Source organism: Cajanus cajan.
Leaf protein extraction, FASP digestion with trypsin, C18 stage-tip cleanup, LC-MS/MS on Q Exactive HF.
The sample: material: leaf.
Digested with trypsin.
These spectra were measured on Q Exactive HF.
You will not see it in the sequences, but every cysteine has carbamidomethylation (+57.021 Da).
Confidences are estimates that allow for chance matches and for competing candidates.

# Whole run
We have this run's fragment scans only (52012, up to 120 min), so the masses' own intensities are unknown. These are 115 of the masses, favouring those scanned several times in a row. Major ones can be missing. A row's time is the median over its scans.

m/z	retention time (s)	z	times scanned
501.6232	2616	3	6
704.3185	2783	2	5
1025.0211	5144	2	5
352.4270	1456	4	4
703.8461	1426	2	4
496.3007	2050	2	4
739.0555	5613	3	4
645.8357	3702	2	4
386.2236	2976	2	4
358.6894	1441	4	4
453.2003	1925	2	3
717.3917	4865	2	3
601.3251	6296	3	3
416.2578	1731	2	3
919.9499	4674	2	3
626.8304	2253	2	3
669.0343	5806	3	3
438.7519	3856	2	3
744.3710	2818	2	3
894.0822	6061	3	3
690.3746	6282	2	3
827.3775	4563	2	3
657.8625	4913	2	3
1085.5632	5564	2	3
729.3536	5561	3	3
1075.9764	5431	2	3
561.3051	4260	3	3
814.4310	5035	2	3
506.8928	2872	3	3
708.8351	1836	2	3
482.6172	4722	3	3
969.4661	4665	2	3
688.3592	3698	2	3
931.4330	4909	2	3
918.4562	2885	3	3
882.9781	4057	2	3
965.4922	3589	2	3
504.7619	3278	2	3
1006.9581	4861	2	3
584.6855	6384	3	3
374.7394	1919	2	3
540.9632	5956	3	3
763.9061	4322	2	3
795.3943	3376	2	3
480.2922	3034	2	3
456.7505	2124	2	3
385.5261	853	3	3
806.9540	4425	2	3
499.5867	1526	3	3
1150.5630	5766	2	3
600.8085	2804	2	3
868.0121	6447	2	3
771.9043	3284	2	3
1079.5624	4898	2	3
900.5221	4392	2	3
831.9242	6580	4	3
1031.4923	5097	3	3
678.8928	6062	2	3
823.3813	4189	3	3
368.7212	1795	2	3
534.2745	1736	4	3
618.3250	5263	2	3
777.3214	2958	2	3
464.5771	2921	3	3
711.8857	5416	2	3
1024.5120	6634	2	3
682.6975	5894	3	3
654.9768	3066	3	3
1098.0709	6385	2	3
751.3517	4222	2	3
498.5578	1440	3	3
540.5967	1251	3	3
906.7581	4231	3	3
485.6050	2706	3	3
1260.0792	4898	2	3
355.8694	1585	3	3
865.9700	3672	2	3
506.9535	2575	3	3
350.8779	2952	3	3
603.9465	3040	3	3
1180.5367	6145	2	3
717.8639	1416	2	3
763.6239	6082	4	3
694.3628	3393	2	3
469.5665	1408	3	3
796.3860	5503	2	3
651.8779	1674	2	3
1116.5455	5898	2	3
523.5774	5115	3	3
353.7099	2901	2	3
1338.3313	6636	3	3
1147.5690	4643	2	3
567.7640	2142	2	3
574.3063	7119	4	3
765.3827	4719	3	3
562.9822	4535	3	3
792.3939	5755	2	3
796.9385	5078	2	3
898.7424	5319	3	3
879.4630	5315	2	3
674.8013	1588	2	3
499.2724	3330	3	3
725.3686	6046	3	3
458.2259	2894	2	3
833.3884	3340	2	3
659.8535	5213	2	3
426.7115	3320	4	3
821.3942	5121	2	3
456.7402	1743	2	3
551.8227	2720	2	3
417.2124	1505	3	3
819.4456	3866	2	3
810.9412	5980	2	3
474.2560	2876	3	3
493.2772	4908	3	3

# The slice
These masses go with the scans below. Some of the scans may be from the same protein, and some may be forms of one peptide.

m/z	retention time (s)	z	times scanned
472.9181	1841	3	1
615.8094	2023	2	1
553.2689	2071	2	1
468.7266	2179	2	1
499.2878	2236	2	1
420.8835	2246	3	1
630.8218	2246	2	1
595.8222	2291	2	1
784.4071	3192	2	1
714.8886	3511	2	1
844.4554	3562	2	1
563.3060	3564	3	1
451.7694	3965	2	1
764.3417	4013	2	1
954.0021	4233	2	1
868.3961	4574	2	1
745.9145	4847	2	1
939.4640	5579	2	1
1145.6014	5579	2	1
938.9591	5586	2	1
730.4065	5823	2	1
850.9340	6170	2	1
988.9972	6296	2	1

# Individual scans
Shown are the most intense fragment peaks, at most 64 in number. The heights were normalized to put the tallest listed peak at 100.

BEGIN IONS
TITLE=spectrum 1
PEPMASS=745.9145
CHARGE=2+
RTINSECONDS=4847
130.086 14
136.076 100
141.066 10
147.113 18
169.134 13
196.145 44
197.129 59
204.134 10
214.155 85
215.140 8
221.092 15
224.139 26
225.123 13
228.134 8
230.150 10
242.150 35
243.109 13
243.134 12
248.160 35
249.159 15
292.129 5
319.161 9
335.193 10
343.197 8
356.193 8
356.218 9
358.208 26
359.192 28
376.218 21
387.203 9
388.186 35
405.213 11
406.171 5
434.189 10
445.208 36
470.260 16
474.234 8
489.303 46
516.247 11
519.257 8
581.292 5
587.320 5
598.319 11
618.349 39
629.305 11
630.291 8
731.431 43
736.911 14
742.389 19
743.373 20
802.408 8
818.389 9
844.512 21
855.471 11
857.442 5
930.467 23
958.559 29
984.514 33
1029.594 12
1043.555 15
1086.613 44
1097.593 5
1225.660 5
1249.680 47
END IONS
Matches:
1) QLYGANLLEIQTK - 0.99
Source protein: peptidylprolyl isomerase (KK1_014923, A0A151SXG8)
Annotated peaks: Y immonium 136.076; a2 214.155; y11 1249.680; y4 489.303; y10 1086.613; y6 731.431; y5 618.349; b4-NH3 445.208; b3-NH3 388.186; y2 248.160; b2 242.150; b9-H2O 984.514; y8 958.559; y3-NH3 359.192; b2-H2O 224.139; y3-H2O 358.208; y3 376.218; y7 844.512; b7-NH3 743.373; b7-H2O 742.389; y1 147.113; NLLE internal 470.260; YG internal 221.092; y1-NH3 130.086; p-H2O²⁺ 736.911; GAN internal 243.109; b2-NH3 225.123; y9 1029.594; LE internal 243.134; b8-H2O 855.471; b3 405.213; b5-NH3 516.247; b6-H2O 629.305; y2-H2O 230.150; b3-H2O 387.203; LLE internal 356.218; b6-NH3 630.291; NL internal 228.134; LE-CO internal 215.140; IQT internal 343.197; GANL internal 356.193; YGAN internal 406.171; YGA internal 292.129; b10-H2O 1097.593; b11-H2O 1225.660

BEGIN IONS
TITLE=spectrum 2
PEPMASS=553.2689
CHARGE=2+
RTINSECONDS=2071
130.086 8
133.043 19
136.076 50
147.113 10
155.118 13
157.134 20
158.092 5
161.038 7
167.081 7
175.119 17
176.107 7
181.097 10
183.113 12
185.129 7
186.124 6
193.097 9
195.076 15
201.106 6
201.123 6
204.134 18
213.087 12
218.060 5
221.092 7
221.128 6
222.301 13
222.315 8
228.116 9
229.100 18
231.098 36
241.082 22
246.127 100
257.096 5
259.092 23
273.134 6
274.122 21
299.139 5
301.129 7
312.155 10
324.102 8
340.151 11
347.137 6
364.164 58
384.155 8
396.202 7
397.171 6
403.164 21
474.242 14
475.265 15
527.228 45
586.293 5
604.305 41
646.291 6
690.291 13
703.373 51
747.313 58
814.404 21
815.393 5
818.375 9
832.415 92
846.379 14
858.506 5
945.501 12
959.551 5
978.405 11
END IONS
Matches:
1) CLEVEQTAR - 0.99
Source protein: peptidylprolyl isomerase (KK1_014923, A0A151SXG8)
Annotated peaks: a2 246.127; y7 832.415; y6 703.373; y5 604.305; y7-H2O 814.404; b2 274.122; b3 403.164; a1 133.043; y1 175.119; y4 475.265; y8 945.501; y5-H2O 586.293; y7-NH3 815.393; y1-NH3 158.092
Apparently also in the isolation window: EEVGYYCGK [z=2] - y1 147.113; y2 204.134; b2 259.092; y3 364.164; y4 527.228; y5 690.291; y6 747.313; y7 846.379

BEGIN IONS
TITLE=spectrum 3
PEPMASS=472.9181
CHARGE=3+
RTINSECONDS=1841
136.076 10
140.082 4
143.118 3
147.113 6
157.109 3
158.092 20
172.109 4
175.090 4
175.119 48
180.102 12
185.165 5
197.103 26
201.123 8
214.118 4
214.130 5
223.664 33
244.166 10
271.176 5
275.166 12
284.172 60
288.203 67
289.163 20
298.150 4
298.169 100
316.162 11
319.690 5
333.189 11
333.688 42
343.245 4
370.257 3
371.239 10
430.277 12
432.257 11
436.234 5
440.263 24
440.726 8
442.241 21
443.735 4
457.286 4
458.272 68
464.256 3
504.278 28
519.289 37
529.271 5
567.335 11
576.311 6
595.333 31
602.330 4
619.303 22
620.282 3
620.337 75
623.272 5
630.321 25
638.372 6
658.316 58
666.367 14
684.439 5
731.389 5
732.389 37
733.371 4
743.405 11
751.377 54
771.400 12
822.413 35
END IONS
Matches:
1) RTLSHAMTSVTGR - 0.99
Source protein: peptidylprolyl isomerase (KK1_014923, A0A151SXG8)
Annotated peaks: b5²⁺ 298.169; y6 620.337; b4 458.272; y7 751.377; y1 175.119; b6²⁺ 333.688; y5 519.289; y8 822.413; b5 595.333; b4-H2O 440.263; y1-NH3 158.092; b5-H2O²⁺ 289.163; b6 666.367; a4 430.277; y3-NH3 316.162; a5 567.335; y3 333.189; y4 432.257; b3 371.239; LS internal 201.123; b8-H2O²⁺ 440.726; a6 638.372; y2-H2O 214.130; y6-H2O 602.330; a3 343.245; y7-H2O 733.371; y1-H2O 157.109

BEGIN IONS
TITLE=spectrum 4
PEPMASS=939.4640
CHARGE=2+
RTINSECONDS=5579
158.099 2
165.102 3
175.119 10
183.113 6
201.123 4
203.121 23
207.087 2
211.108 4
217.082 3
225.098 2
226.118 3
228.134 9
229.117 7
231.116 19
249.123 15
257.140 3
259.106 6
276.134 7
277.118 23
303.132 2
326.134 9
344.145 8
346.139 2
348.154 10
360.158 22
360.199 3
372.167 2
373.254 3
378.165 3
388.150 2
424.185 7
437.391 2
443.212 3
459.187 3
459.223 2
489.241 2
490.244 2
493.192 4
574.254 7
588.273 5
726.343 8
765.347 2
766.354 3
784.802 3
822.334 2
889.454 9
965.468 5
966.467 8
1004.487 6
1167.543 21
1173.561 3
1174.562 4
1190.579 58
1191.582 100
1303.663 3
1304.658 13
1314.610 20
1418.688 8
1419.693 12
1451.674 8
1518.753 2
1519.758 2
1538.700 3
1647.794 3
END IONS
Matches:
1) MVEVDIPQSLFEEQGR with an M+1 precursor - 0.99
Source protein: peptidylprolyl isomerase (KK1_014923, A0A151SXG8)
Annotated peaks: y10+i 1191.582; y10 1190.579; a2 203.121; b3 360.158; b2 231.116; y11+i 1304.658; y12+i 1419.693; y1 175.119; EVD-H2O internal 326.134; y8+i 966.467; y12 1418.688; EVD internal 344.145; b5 574.254; y8 965.468; y10-NH3+i 1174.562; y3 360.199; y6+i 766.354; VEVD internal 443.212; y10-NH3 1173.561; y11 1303.663; b4 459.223; y4 489.241; y6 765.347

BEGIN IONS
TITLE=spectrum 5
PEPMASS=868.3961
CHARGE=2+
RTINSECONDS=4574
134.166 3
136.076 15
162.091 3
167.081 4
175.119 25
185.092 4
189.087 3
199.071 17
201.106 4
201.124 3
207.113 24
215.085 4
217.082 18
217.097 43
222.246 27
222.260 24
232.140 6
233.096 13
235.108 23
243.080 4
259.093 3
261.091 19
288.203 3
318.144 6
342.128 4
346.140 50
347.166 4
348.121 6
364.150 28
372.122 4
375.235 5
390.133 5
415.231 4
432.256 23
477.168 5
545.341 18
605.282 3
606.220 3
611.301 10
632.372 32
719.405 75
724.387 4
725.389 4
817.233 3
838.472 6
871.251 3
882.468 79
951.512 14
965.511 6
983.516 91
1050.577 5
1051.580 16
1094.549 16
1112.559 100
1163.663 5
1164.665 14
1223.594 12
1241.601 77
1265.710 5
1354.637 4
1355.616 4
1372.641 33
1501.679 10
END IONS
Matches:
1) FSEMEETYSSLGSLR - 0.99
Source protein: peptidylprolyl isomerase (KK1_014923, A0A151SXG8)
Annotated peaks: y10 1112.559; y9 983.516; y8 882.468; y11 1241.601; y7 719.405; b3-H2O 346.140; b2-H2O 217.097; y12 1372.641; y6 632.372; b3 364.150; y1 175.119; a2 207.113; b2 235.108; y4 432.256; EM internal 261.091; y5 545.341; SE internal 217.082; SE-H2O internal 199.071; y10-H2O 1094.549; Y immonium 136.076; EM-CO internal 233.096; y11-H2O 1223.594; y13 1501.679; y9-H2O 965.511; SEM internal 348.121; EME internal 390.133; SEME internal 477.168; y3 375.235; EM-H2O internal 243.080; EME-H2O internal 372.122; y12-NH3 1355.616; y4-NH3 415.231; y12-H2O 1354.637; y2 288.203; SE-CO internal 189.087; EE internal 259.093; b5-H2O 606.220; SL internal 201.124

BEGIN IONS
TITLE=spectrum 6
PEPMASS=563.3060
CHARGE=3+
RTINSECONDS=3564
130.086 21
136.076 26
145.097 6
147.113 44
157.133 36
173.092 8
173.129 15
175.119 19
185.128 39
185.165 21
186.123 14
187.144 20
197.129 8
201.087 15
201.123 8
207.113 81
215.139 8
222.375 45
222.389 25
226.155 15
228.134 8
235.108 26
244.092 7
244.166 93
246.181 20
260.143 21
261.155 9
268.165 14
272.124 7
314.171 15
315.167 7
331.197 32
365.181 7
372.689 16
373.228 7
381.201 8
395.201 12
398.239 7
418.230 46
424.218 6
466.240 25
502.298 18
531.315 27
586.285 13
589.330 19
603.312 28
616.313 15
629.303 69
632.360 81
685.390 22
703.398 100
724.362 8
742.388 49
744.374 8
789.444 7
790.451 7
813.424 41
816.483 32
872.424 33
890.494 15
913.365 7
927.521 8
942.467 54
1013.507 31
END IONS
Matches:
1) MKLNEQQLATLSSPK - 0.99
Source protein: peptidylprolyl isomerase (KK1_014923, A0A151SXG8)
Annotated peaks: y7 703.398; y2 244.166; y6 632.360; y4 418.230; y1 147.113; b7 872.424; y3 331.197; y8 816.483; y5 531.315; y7-H2O 685.390; b2 260.143; y1-NH3 130.086; b6²⁺ 372.689; y2-H2O 226.155; b5 616.313; y3-NH3 314.171; y9-NH3 927.521; b6 744.374; b3 373.228; SSP internal 272.124

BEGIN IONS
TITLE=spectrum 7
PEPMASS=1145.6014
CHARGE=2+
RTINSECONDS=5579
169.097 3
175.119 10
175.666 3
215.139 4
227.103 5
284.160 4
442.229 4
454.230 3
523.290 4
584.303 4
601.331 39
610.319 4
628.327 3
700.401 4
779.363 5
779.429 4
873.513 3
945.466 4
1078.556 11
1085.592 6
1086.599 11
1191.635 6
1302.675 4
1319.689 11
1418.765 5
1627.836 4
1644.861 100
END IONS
Matches:
1) AFGIKENENIVRICTEQLR - 0.40
Source protein: Uncharacterized protein At4g38062 family (KK1_017642, A0A151T7R3), if the peptide is right
Annotated peaks: b14 1644.861; y1 175.119; b14-NH3 1627.836

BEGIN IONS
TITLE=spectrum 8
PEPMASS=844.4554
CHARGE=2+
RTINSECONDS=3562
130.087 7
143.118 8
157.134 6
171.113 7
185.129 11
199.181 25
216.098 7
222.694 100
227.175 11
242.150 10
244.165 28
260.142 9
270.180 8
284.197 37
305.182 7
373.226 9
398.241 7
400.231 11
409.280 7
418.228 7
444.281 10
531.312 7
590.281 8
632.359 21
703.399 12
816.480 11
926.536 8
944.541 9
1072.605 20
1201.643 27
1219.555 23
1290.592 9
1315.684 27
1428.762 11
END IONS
The same neutral mass as scan 6, in a different charge state and at about the same time. Recurring here: scan 6's b2, b3, y2, y4, y5, y6, y7 and y8.
Matches:
1) MKLNEQQLATLSSPK - 0.99
Source protein: peptidylprolyl isomerase (KK1_014923, A0A151SXG8)
Annotated peaks: y2 244.165; y12 1315.684; y11 1201.643; y6 632.359; y10 1072.605; y7 703.399; y8 816.480; LA internal 185.129; y13 1428.762; y8-NH3²⁺ 400.231; QL internal 242.150; y9 944.541; b3 373.226; b2 260.142; y9-H2O 926.536; y1-NH3 130.087; y4 418.228; y5 531.312; LA-CO internal 157.134

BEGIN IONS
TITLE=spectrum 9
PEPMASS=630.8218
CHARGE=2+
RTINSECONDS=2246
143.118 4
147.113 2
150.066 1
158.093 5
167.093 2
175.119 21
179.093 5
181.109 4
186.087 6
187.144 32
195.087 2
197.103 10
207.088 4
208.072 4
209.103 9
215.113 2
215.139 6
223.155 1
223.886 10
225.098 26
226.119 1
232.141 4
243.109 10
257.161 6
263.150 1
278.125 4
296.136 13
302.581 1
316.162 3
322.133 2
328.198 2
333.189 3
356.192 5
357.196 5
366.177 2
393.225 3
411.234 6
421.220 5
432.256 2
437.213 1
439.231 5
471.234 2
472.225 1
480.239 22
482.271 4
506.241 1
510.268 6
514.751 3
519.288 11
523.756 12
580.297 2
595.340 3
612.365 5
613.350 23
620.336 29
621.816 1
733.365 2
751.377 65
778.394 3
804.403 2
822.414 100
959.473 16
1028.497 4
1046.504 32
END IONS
Against scan 3, the neutral mass is about 156.10 Da lighter. Recurring here: scan 3's y1, y3, y4, y5, y6, y7 and y8. Shifted by that mass: that scan's b3 to 215.139 (b2 here), b5 to 439.231 (b4 here), b6 to 510.268 (b5 here).
Matches:
1) TLSHAMTSVTGR - 0.99
Source protein: peptidylprolyl isomerase (KK1_014923, A0A151SXG8)
Annotated peaks: y8 822.414; y7 751.377; a2 187.144; y10 1046.504; y6 620.336; SH internal 225.098; y9²⁺ 480.239; y1 175.119; y9 959.473; SHA internal 296.136; y10²⁺ 523.756; y5 519.288; SH-CO internal 197.103; HA internal 209.103; b2 215.139; b5 510.268; a4 411.234; y1-NH3 158.093; b4 439.231; b4-H2O 421.220; SHA-H2O internal 278.125; HA-CO internal 181.109; a5 482.271; y2 232.141; y10-H2O 1028.497; SH-H2O internal 207.088; y3 333.189; y10-H2O²⁺ 514.751; y3-NH3 316.162; y2-NH3 215.113; y9-H2O²⁺ 471.234; y7-H2O 733.365; y8-H2O 804.403; y4 432.256; y11²⁺ 580.297; p-H2O²⁺ 621.816

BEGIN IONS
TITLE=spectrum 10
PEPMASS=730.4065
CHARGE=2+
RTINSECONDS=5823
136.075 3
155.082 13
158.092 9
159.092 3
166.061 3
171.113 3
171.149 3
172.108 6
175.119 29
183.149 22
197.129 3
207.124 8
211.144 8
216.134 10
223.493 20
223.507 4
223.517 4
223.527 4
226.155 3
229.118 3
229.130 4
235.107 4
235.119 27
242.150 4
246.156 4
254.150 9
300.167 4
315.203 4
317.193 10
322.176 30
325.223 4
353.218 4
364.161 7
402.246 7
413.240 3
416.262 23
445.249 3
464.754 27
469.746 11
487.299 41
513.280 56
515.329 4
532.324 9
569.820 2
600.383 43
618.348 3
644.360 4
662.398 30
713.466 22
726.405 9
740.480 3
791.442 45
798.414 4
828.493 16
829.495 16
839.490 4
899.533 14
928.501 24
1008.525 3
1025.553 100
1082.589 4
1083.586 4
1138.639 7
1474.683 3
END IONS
Matches: unidentified

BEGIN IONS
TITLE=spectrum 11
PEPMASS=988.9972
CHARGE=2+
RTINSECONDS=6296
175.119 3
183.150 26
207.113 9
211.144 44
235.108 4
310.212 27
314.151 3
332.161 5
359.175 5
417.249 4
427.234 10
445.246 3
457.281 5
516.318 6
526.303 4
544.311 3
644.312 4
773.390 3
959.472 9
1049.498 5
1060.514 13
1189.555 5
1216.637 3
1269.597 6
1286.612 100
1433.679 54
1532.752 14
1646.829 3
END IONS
Matches:
1) SFPLVFPETWNQENLR - 0.99
Source protein: peptidylprolyl isomerase (KK1_014923, A0A151SXG8)
Annotated peaks: y10 1286.612; y11 1433.679; PL internal 211.144; PLV internal 310.212; PL-CO internal 183.150; y12 1532.752; y8 1060.514; b4-H2O 427.234; y7 959.472; a2 207.113; a5 516.318; y10-NH3 1269.597; y9 1189.555; b3 332.161; FPLV internal 457.281; b5-H2O 526.303; a4 417.249; b2 235.108; y6 773.390; b5 544.311; b4 445.246; y1 175.119; b3-H2O 314.151

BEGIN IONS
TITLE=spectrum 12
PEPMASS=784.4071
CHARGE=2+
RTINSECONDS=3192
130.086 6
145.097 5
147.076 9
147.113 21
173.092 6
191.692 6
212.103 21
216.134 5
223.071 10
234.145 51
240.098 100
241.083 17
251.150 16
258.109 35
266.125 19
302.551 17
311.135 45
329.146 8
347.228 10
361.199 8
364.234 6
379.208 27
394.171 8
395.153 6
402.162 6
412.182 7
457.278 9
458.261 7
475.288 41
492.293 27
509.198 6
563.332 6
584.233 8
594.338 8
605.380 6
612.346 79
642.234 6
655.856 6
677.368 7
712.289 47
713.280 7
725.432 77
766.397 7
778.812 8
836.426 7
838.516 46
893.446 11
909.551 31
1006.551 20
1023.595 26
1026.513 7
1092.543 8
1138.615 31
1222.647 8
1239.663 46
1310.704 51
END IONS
Matches:
1) EQATDNAILHQISK - 0.99
Source protein: peptidylprolyl isomerase (KK1_014923, A0A151SXG8)
Annotated peaks: b2-H2O 240.098; y5 612.346; y6 725.432; y2 234.145; y12 1310.704; b7-H2O 712.289; y11 1239.663; y7 838.516; b3-H2O 311.135; y4 475.288; b2 258.109; y10 1138.615; y8 909.551; LHQ internal 379.208; ILHQ internal 492.293; y9 1023.595; y1 147.113; HQ internal 266.125; b2-NH3 241.083; LH internal 251.150; y3 347.228; y4-H2O 457.278; y11-NH3 1222.647; y5-H2O 594.338; b3 329.146; b7-NH3 713.280; b4-H2O 412.182; y4-NH3 458.261; y12²⁺ 655.856; ILH internal 364.234; y1-NH3 130.086; ATDN internal 402.162; b6-NH3 642.234; AT internal 173.092; y2-H2O 216.134; AT-CO internal 145.097

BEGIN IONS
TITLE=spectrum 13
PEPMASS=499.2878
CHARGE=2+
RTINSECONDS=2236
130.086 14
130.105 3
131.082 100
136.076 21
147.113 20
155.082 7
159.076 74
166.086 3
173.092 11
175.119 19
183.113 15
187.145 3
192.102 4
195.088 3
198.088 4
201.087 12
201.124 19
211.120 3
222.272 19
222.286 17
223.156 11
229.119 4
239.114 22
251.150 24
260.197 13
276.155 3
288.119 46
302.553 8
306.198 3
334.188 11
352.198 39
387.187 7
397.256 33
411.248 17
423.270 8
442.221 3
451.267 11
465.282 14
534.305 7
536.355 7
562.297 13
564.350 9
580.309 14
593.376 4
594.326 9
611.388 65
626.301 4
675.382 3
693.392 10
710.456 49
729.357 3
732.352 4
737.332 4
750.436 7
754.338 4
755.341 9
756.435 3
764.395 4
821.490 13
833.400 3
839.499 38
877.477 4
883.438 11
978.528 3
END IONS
Matches:
1) SAEVITHLK - 0.99
Source protein: Pyruvate kinase (KK1_007314, A0A151U5U0)
Annotated peaks: a2 131.082; b2 159.076; y5 611.388; y6 710.456; b3 288.119; ITH internal 352.198; y7 839.499; y3 397.256; HL internal 251.150; TH internal 239.114; y1 147.113; EV-CO internal 201.124; y7-H2O²⁺ 411.248; ITHL internal 465.282; y1-NH3 130.086; y2 260.197; y7-H2O 821.490; AE internal 201.087; AE-CO internal 173.092; VITH internal 451.267; HL-CO internal 223.156; ITH-H2O internal 334.188; b4 387.187; y5-H2O 593.376; EV internal 229.119; y5²⁺ 306.198; TH-CO internal 211.120

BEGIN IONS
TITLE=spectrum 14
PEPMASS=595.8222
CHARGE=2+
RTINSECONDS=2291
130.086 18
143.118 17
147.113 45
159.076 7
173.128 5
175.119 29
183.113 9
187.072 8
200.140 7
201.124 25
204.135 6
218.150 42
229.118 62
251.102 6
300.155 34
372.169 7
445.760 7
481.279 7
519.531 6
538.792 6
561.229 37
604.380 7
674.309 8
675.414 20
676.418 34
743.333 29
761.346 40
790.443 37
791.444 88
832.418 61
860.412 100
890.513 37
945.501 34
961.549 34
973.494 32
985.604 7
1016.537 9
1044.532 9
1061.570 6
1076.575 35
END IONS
Matches:
1) SRDSDISVIAK - 0.95
Source protein: Pyruvate kinase (KK1_007314, A0A151U5U0)
Annotated peaks: b8 860.412; a8 832.418; y1 147.113; y2 218.150; b7 761.346; b5 561.229; a9 945.501; b9 973.494; b7-H2O 743.333; y2-NH3 201.124; y1-NH3 130.086; b10 1044.532; a10 1016.537; b6 674.309; b7-H2O²⁺ 372.169; y2-H2O 200.140
Apparently also in the isolation window: IDAVDASTIKR [z=2] - y1 175.119; b2 229.118; b3 300.155; y5 604.380; y6 675.414; y7 790.443

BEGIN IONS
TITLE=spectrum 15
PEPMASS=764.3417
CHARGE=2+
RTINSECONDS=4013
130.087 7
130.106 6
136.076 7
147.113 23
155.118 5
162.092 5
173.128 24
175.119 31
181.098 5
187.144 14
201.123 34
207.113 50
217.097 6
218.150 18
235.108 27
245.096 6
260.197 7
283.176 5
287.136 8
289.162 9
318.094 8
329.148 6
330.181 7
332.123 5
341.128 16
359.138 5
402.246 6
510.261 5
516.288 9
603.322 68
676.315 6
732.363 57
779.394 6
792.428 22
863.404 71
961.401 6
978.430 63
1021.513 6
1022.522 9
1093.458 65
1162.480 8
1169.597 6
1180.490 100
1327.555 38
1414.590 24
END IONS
Matches:
1) LSFSDDMESNLNR - 0.99
Source protein: Pyruvate kinase (KK1_007314, A0A151U5U0)
Annotated peaks: y10 1180.490; y7 863.404; y5 603.322; y9 1093.458; y8 978.430; y6 732.363; SF-CO internal 207.113; y11 1327.555; b2 201.123; y1 175.119; SF internal 235.108; y12 1414.590; a2 173.128; y2 289.162; y4 516.288; SDD internal 318.094; y10-H2O 1162.480; b3-H2O 330.181; SF-H2O internal 217.097; y3 402.246; y8-NH3 961.401

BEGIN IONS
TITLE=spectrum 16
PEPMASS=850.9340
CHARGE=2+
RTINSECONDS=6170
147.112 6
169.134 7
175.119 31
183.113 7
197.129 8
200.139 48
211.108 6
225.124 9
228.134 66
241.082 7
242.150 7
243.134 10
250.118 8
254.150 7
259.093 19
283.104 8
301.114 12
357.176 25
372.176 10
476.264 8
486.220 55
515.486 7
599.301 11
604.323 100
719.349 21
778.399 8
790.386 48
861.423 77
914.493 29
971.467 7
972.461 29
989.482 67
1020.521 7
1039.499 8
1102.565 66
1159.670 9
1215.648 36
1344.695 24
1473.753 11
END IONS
Matches:
1) NLEEIIQAADGAMVAR - 0.99
Source protein: Pyruvate kinase (KK1_007314, A0A151U5U0)
Annotated peaks: y6 604.323; y9 861.423; y10 989.482; b2 228.134; y11 1102.565; b4 486.220; a2 200.139; y8 790.386; y12 1215.648; y1 175.119; y10-NH3 972.461; b3 357.176; y13 1344.695; y7 719.349; EE internal 259.093; b5 599.301; LEE internal 372.176; LE internal 243.134; LE-H2O internal 225.124; y4 476.264; y10-H2O 971.467; EE-H2O internal 241.082; IQ internal 242.150; b2-NH3 211.108

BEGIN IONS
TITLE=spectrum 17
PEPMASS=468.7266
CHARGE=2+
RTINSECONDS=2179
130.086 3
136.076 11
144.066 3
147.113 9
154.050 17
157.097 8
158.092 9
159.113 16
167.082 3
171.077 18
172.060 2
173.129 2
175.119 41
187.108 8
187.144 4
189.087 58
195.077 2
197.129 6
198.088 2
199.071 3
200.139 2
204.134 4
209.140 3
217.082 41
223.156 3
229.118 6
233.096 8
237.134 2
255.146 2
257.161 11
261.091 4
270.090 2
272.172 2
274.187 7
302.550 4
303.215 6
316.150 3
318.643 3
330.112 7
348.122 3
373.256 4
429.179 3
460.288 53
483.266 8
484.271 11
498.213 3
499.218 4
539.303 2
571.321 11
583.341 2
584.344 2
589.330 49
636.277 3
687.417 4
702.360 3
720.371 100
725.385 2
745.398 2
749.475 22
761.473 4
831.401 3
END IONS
Matches:
1) SEMESVVR - 0.99
Source protein: RING-type E3 ubiquitin transferase (KK1_038370, A0A151RCF3)
Annotated peaks: y6 720.371; a2 189.087; y4 460.288; y5 589.330; b2 217.082; y1 175.119; SV-CO internal 159.113; y5-H2O 571.321; y2-NH3 257.161; y1-NH3 158.092; EM-CO internal 233.096; SV internal 187.108; y2 274.187; b3-H2O 330.112; EM internal 261.091; y3 373.256; b2-H2O 199.071; y7-H2O 831.401; y6-H2O 702.360; b3 348.122; ESV internal 316.150

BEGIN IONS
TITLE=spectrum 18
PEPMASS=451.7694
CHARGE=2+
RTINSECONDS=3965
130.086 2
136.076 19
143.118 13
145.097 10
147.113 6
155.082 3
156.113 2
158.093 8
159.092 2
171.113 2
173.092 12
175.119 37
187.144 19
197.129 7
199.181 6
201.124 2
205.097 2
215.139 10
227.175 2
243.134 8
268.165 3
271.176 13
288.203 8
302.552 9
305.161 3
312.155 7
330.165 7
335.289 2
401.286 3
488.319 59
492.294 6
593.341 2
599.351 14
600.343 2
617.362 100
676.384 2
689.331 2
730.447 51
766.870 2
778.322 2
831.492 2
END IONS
Matches:
1) ATIESILR - 0.99
Source protein: peptidylprolyl isomerase (KK1_014923, A0A151SXG8)
Annotated peaks: y5 617.362; y4 488.319; y6 730.447; y1 175.119; TI-CO internal 187.144; y5-H2O 599.351; y2-NH3 271.176; b2 173.092; a2 145.097; TI internal 215.139; y2 288.203; IE internal 243.134; y1-NH3 158.093; TI-H2O internal 197.129; IES-H2O internal 312.155; IES internal 330.165; IL-CO internal 199.181; b3-H2O 268.165; y3 401.286; b2-H2O 155.082; IL internal 227.175; y7 831.492; SI internal 201.124

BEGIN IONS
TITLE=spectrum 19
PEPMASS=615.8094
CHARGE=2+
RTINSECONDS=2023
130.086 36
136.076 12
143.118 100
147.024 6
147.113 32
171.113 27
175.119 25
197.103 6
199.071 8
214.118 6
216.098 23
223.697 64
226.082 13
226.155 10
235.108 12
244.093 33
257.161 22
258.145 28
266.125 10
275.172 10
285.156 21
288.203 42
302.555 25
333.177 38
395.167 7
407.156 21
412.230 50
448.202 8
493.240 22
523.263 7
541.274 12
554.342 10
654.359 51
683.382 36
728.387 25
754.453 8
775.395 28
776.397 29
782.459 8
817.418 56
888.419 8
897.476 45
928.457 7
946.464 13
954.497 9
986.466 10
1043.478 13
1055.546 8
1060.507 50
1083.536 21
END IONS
Matches:
1) AVNEYLEHQK - 0.99
Source protein: peptidylprolyl isomerase (KK1_014923, A0A151SXG8)
Annotated peaks: a2 143.118; y6 817.418; y5 654.359; y3 412.230; y8 1060.507; y1-NH3 130.086; NE internal 244.093; y1 147.113; y2-NH3 258.145; b2 171.113; NE-CO internal 216.098; a3 257.161; NEY internal 407.156; b3 285.156; NE-H2O internal 226.082; y8-NH3 1043.478; y7 946.464; y4 541.274; Y immonium 136.076; y2 275.172; HQ internal 266.125; y7-H2O 928.457; y4-H2O 523.263; EHQ internal 395.167; VN internal 214.118
Apparently also in the isolation window: RGQVLEVDGEK [z=2] - y3 333.177; y4 448.202; b5 554.342; b6 683.382; b8 897.476; b9 954.497

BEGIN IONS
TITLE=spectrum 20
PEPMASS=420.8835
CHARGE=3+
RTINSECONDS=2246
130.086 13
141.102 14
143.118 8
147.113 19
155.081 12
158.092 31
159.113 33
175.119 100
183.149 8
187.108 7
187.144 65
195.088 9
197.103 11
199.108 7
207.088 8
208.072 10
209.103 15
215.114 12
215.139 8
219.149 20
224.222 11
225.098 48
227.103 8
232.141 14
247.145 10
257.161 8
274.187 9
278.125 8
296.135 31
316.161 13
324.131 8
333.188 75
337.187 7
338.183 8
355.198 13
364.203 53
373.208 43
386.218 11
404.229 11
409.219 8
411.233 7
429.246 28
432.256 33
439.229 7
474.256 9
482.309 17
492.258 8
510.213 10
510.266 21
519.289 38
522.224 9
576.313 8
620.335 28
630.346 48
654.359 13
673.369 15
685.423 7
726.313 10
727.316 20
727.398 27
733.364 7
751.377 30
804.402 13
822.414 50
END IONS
The same neutral mass as scan 9, at another charge and at about the same time. Recurring here: scan 9's y1, y2, y3, y4, y5, y6, y7 and y8.
Matches:
1) TLSHAMTSVTGR - 0.99
Source protein: peptidylprolyl isomerase (KK1_014923, A0A151SXG8)
Annotated peaks: y1 175.119; y3 333.188; a2 187.144; y8 822.414; SH internal 225.098; y5 519.289; y4 432.256; SV-CO internal 159.113; y1-NH3 158.092; SHA internal 296.135; y7 751.377; y6 620.335; b5 510.266; HA internal 209.103; y2 232.141; y3-NH3 316.161; y8-H2O 804.402; y2-NH3 215.114; SH-CO internal 197.103; SHA-H2O internal 278.125; LSHA internal 409.219; b2 215.139; b5-H2O 492.258; LSH internal 338.183; SH-H2O internal 207.088; b4 439.229; SV internal 187.108; y7-H2O 733.364; a4 411.233

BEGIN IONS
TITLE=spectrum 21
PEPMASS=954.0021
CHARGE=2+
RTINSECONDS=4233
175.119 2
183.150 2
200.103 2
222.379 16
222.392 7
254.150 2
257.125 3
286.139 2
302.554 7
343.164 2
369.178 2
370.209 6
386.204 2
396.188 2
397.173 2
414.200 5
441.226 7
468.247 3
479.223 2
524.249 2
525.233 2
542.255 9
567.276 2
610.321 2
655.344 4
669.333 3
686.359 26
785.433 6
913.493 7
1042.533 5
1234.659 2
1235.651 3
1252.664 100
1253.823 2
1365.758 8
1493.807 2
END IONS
Matches:
1) GDLGAQIPLEQVPSAQQR - 0.99
Source protein: Pyruvate kinase (KK1_007314, A0A151U5U0)
Annotated peaks: y11 1252.664; y6 686.359; b6 542.255; y12 1365.758; y8 913.493; y7 785.433; LGAQ internal 370.209; b5 414.200; y9 1042.533; b7 655.344; y6-NH3 669.333; y11-NH3 1235.651; QQ internal 257.125; PLEQ internal 468.247; b3 286.139; AQ internal 200.103; a5 386.204; y11-H2O 1234.659; y13 1493.807; b6-H2O 524.249; b4 343.164; y1 175.119; b5-H2O 396.188; b6-NH3 525.233

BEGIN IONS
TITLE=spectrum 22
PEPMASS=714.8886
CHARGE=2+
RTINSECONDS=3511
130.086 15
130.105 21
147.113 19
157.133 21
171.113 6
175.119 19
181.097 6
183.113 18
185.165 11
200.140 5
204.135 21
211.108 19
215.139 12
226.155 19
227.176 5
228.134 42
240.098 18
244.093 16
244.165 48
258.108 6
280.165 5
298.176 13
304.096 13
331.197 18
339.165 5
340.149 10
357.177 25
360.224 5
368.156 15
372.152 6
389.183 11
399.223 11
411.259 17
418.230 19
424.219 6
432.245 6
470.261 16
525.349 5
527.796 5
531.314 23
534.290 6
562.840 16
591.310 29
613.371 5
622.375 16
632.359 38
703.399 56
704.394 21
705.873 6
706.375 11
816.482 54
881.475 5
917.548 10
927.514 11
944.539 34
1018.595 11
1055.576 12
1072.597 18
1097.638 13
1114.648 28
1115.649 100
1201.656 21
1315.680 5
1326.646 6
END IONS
Against scan 6, the neutral mass is about 259.13 Da lighter. Shared peaks include that scan's y1, y2, y3, y4, y5, y6, y7 and y8. Moved by the same mass: that scan's b5 to 357.177 (b3 here).
Matches:
1) LNEQQLATLSSPK - 0.99
Source protein: peptidylprolyl isomerase (KK1_014923, A0A151SXG8)
Annotated peaks: y7 703.399; y8 816.482; y2 244.165; b2 228.134; y6 632.359; y9 944.539; b3 357.177; y5 531.314; y4 418.230; b2-NH3 211.108; y2-H2O 226.155; y1 147.113; y3 331.197; EQ-H2O internal 240.098; y10 1072.597; NE internal 244.093; y1-NH3 130.086; y10-NH3 1055.576; TL internal 215.139; p-NH3²⁺ 706.375; y9-NH3 927.514; b3-NH3 340.149; NEQ internal 372.152; EQ internal 258.108; b3-H2O 339.165; y12 1315.680; y10-H2O²⁺ 527.796; a2 200.140
Apparently also in the isolation window: AIKPTVLIGSSGVGK [z=2] - y2 204.135; y4 360.224; y6 534.290; y7 591.310; y8 704.394; y12 1114.648

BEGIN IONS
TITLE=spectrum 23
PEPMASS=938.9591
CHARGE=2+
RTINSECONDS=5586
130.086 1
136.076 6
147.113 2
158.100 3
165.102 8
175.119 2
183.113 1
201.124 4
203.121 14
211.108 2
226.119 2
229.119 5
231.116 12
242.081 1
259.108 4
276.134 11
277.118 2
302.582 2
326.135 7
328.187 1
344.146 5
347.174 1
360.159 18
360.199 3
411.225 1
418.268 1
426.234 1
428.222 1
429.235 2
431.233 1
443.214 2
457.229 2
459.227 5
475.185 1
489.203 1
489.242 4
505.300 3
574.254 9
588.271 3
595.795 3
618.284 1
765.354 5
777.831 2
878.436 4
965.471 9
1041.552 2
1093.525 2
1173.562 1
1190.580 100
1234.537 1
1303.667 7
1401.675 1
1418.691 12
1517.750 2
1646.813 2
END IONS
Matches:
1) MVEVDIPQSLFEEQGR - 0.99
Source protein: peptidylprolyl isomerase (KK1_014923, A0A151SXG8)
Annotated peaks: y10 1190.580; b3 360.159; a2 203.121; y12 1418.691; b2 231.116; y8 965.471; b5 574.254; y11 1303.667; EVD-H2O internal 326.135; VE internal 229.119; b4 459.227; EVD internal 344.146; y6 765.354; y7 878.436; FE-H2O internal 259.108; y4 489.242; SL internal 201.124; y3 360.199; y10²⁺ 595.795; VE-H2O internal 211.108; PQ internal 226.119; FE internal 277.118; y13 1517.750; y1 175.119; VEVD internal 443.214; y14 1646.813; EVDI internal 457.229; y9 1093.525; a4 431.233; y10-NH3 1173.562; VEV internal 328.187; IPQS internal 426.234; y12-NH3 1401.675; y5 618.284; SL-H2O internal 183.113

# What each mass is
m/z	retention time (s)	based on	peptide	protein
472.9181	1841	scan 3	RTLSHAMTSVTGR	peptidylprolyl isomerase (A0A151SXG8)
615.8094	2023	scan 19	AVNEYLEHQK	peptidylprolyl isomerase (A0A151SXG8)
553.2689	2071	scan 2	CLEVEQTAR	peptidylprolyl isomerase (A0A151SXG8)
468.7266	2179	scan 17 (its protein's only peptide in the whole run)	SEMESVVR	RING-type E3 ubiquitin transferase (A0A151RCF3) (rests on one peptide)
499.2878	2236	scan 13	SAEVITHLK	Pyruvate kinase (A0A151U5U0)
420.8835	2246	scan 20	TLSHAMTSVTGR	peptidylprolyl isomerase (A0A151SXG8)
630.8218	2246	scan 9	TLSHAMTSVTGR	peptidylprolyl isomerase (A0A151SXG8)
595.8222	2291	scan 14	SRDSDISVIAK	Pyruvate kinase (A0A151U5U0)
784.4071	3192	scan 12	EQATDNAILHQISK	peptidylprolyl isomerase (A0A151SXG8)
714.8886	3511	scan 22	LNEQQLATLSSPK	peptidylprolyl isomerase (A0A151SXG8)
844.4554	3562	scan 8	MKLNEQQLATLSSPK	peptidylprolyl isomerase (A0A151SXG8)
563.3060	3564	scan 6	MKLNEQQLATLSSPK	peptidylprolyl isomerase (A0A151SXG8)
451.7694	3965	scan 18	ATIESILR	peptidylprolyl isomerase (A0A151SXG8)
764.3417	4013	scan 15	LSFSDDMESNLNR	Pyruvate kinase (A0A151U5U0)
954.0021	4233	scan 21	GDLGAQIPLEQVPSAQQR	Pyruvate kinase (A0A151U5U0)
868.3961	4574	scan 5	FSEMEETYSSLGSLR	peptidylprolyl isomerase (A0A151SXG8)
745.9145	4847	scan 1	QLYGANLLEIQTK	peptidylprolyl isomerase (A0A151SXG8)
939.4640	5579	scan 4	MVEVDIPQSLFEEQGR with an M+1 precursor	peptidylprolyl isomerase (A0A151SXG8)
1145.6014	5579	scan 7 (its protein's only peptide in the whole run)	AFGIKENENIVRICTEQLR (only a guess)	Uncharacterized protein At4g38062 family (A0A151T7R3), if the peptide is right (rests on one peptide)
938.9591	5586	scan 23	MVEVDIPQSLFEEQGR	peptidylprolyl isomerase (A0A151SXG8)
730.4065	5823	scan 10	unassigned	-
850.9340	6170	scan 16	NLEEIIQAADGAMVAR	Pyruvate kinase (A0A151U5U0)
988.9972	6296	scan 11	SFPLVFPETWNQENLR	peptidylprolyl isomerase (A0A151SXG8)

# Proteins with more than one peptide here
- Scans 1, 2, 3, 4, 5, 6, 8, 9, 11, 12, 18, 19, 20, 22 and 23: 12 peptides of peptidylprolyl isomerase (KK1_014923, A0A151SXG8). These scans cover residues 155-175, 187-201, 323-338 and 385-461 of its 541 residues.
- Scans 13, 14, 15, 16 and 21: 5 peptides of Pyruvate kinase (KK1_007314, A0A151U5U0). These scans cover residues 286-294, 301-311, 320-353 and 518-530 of its 563 residues.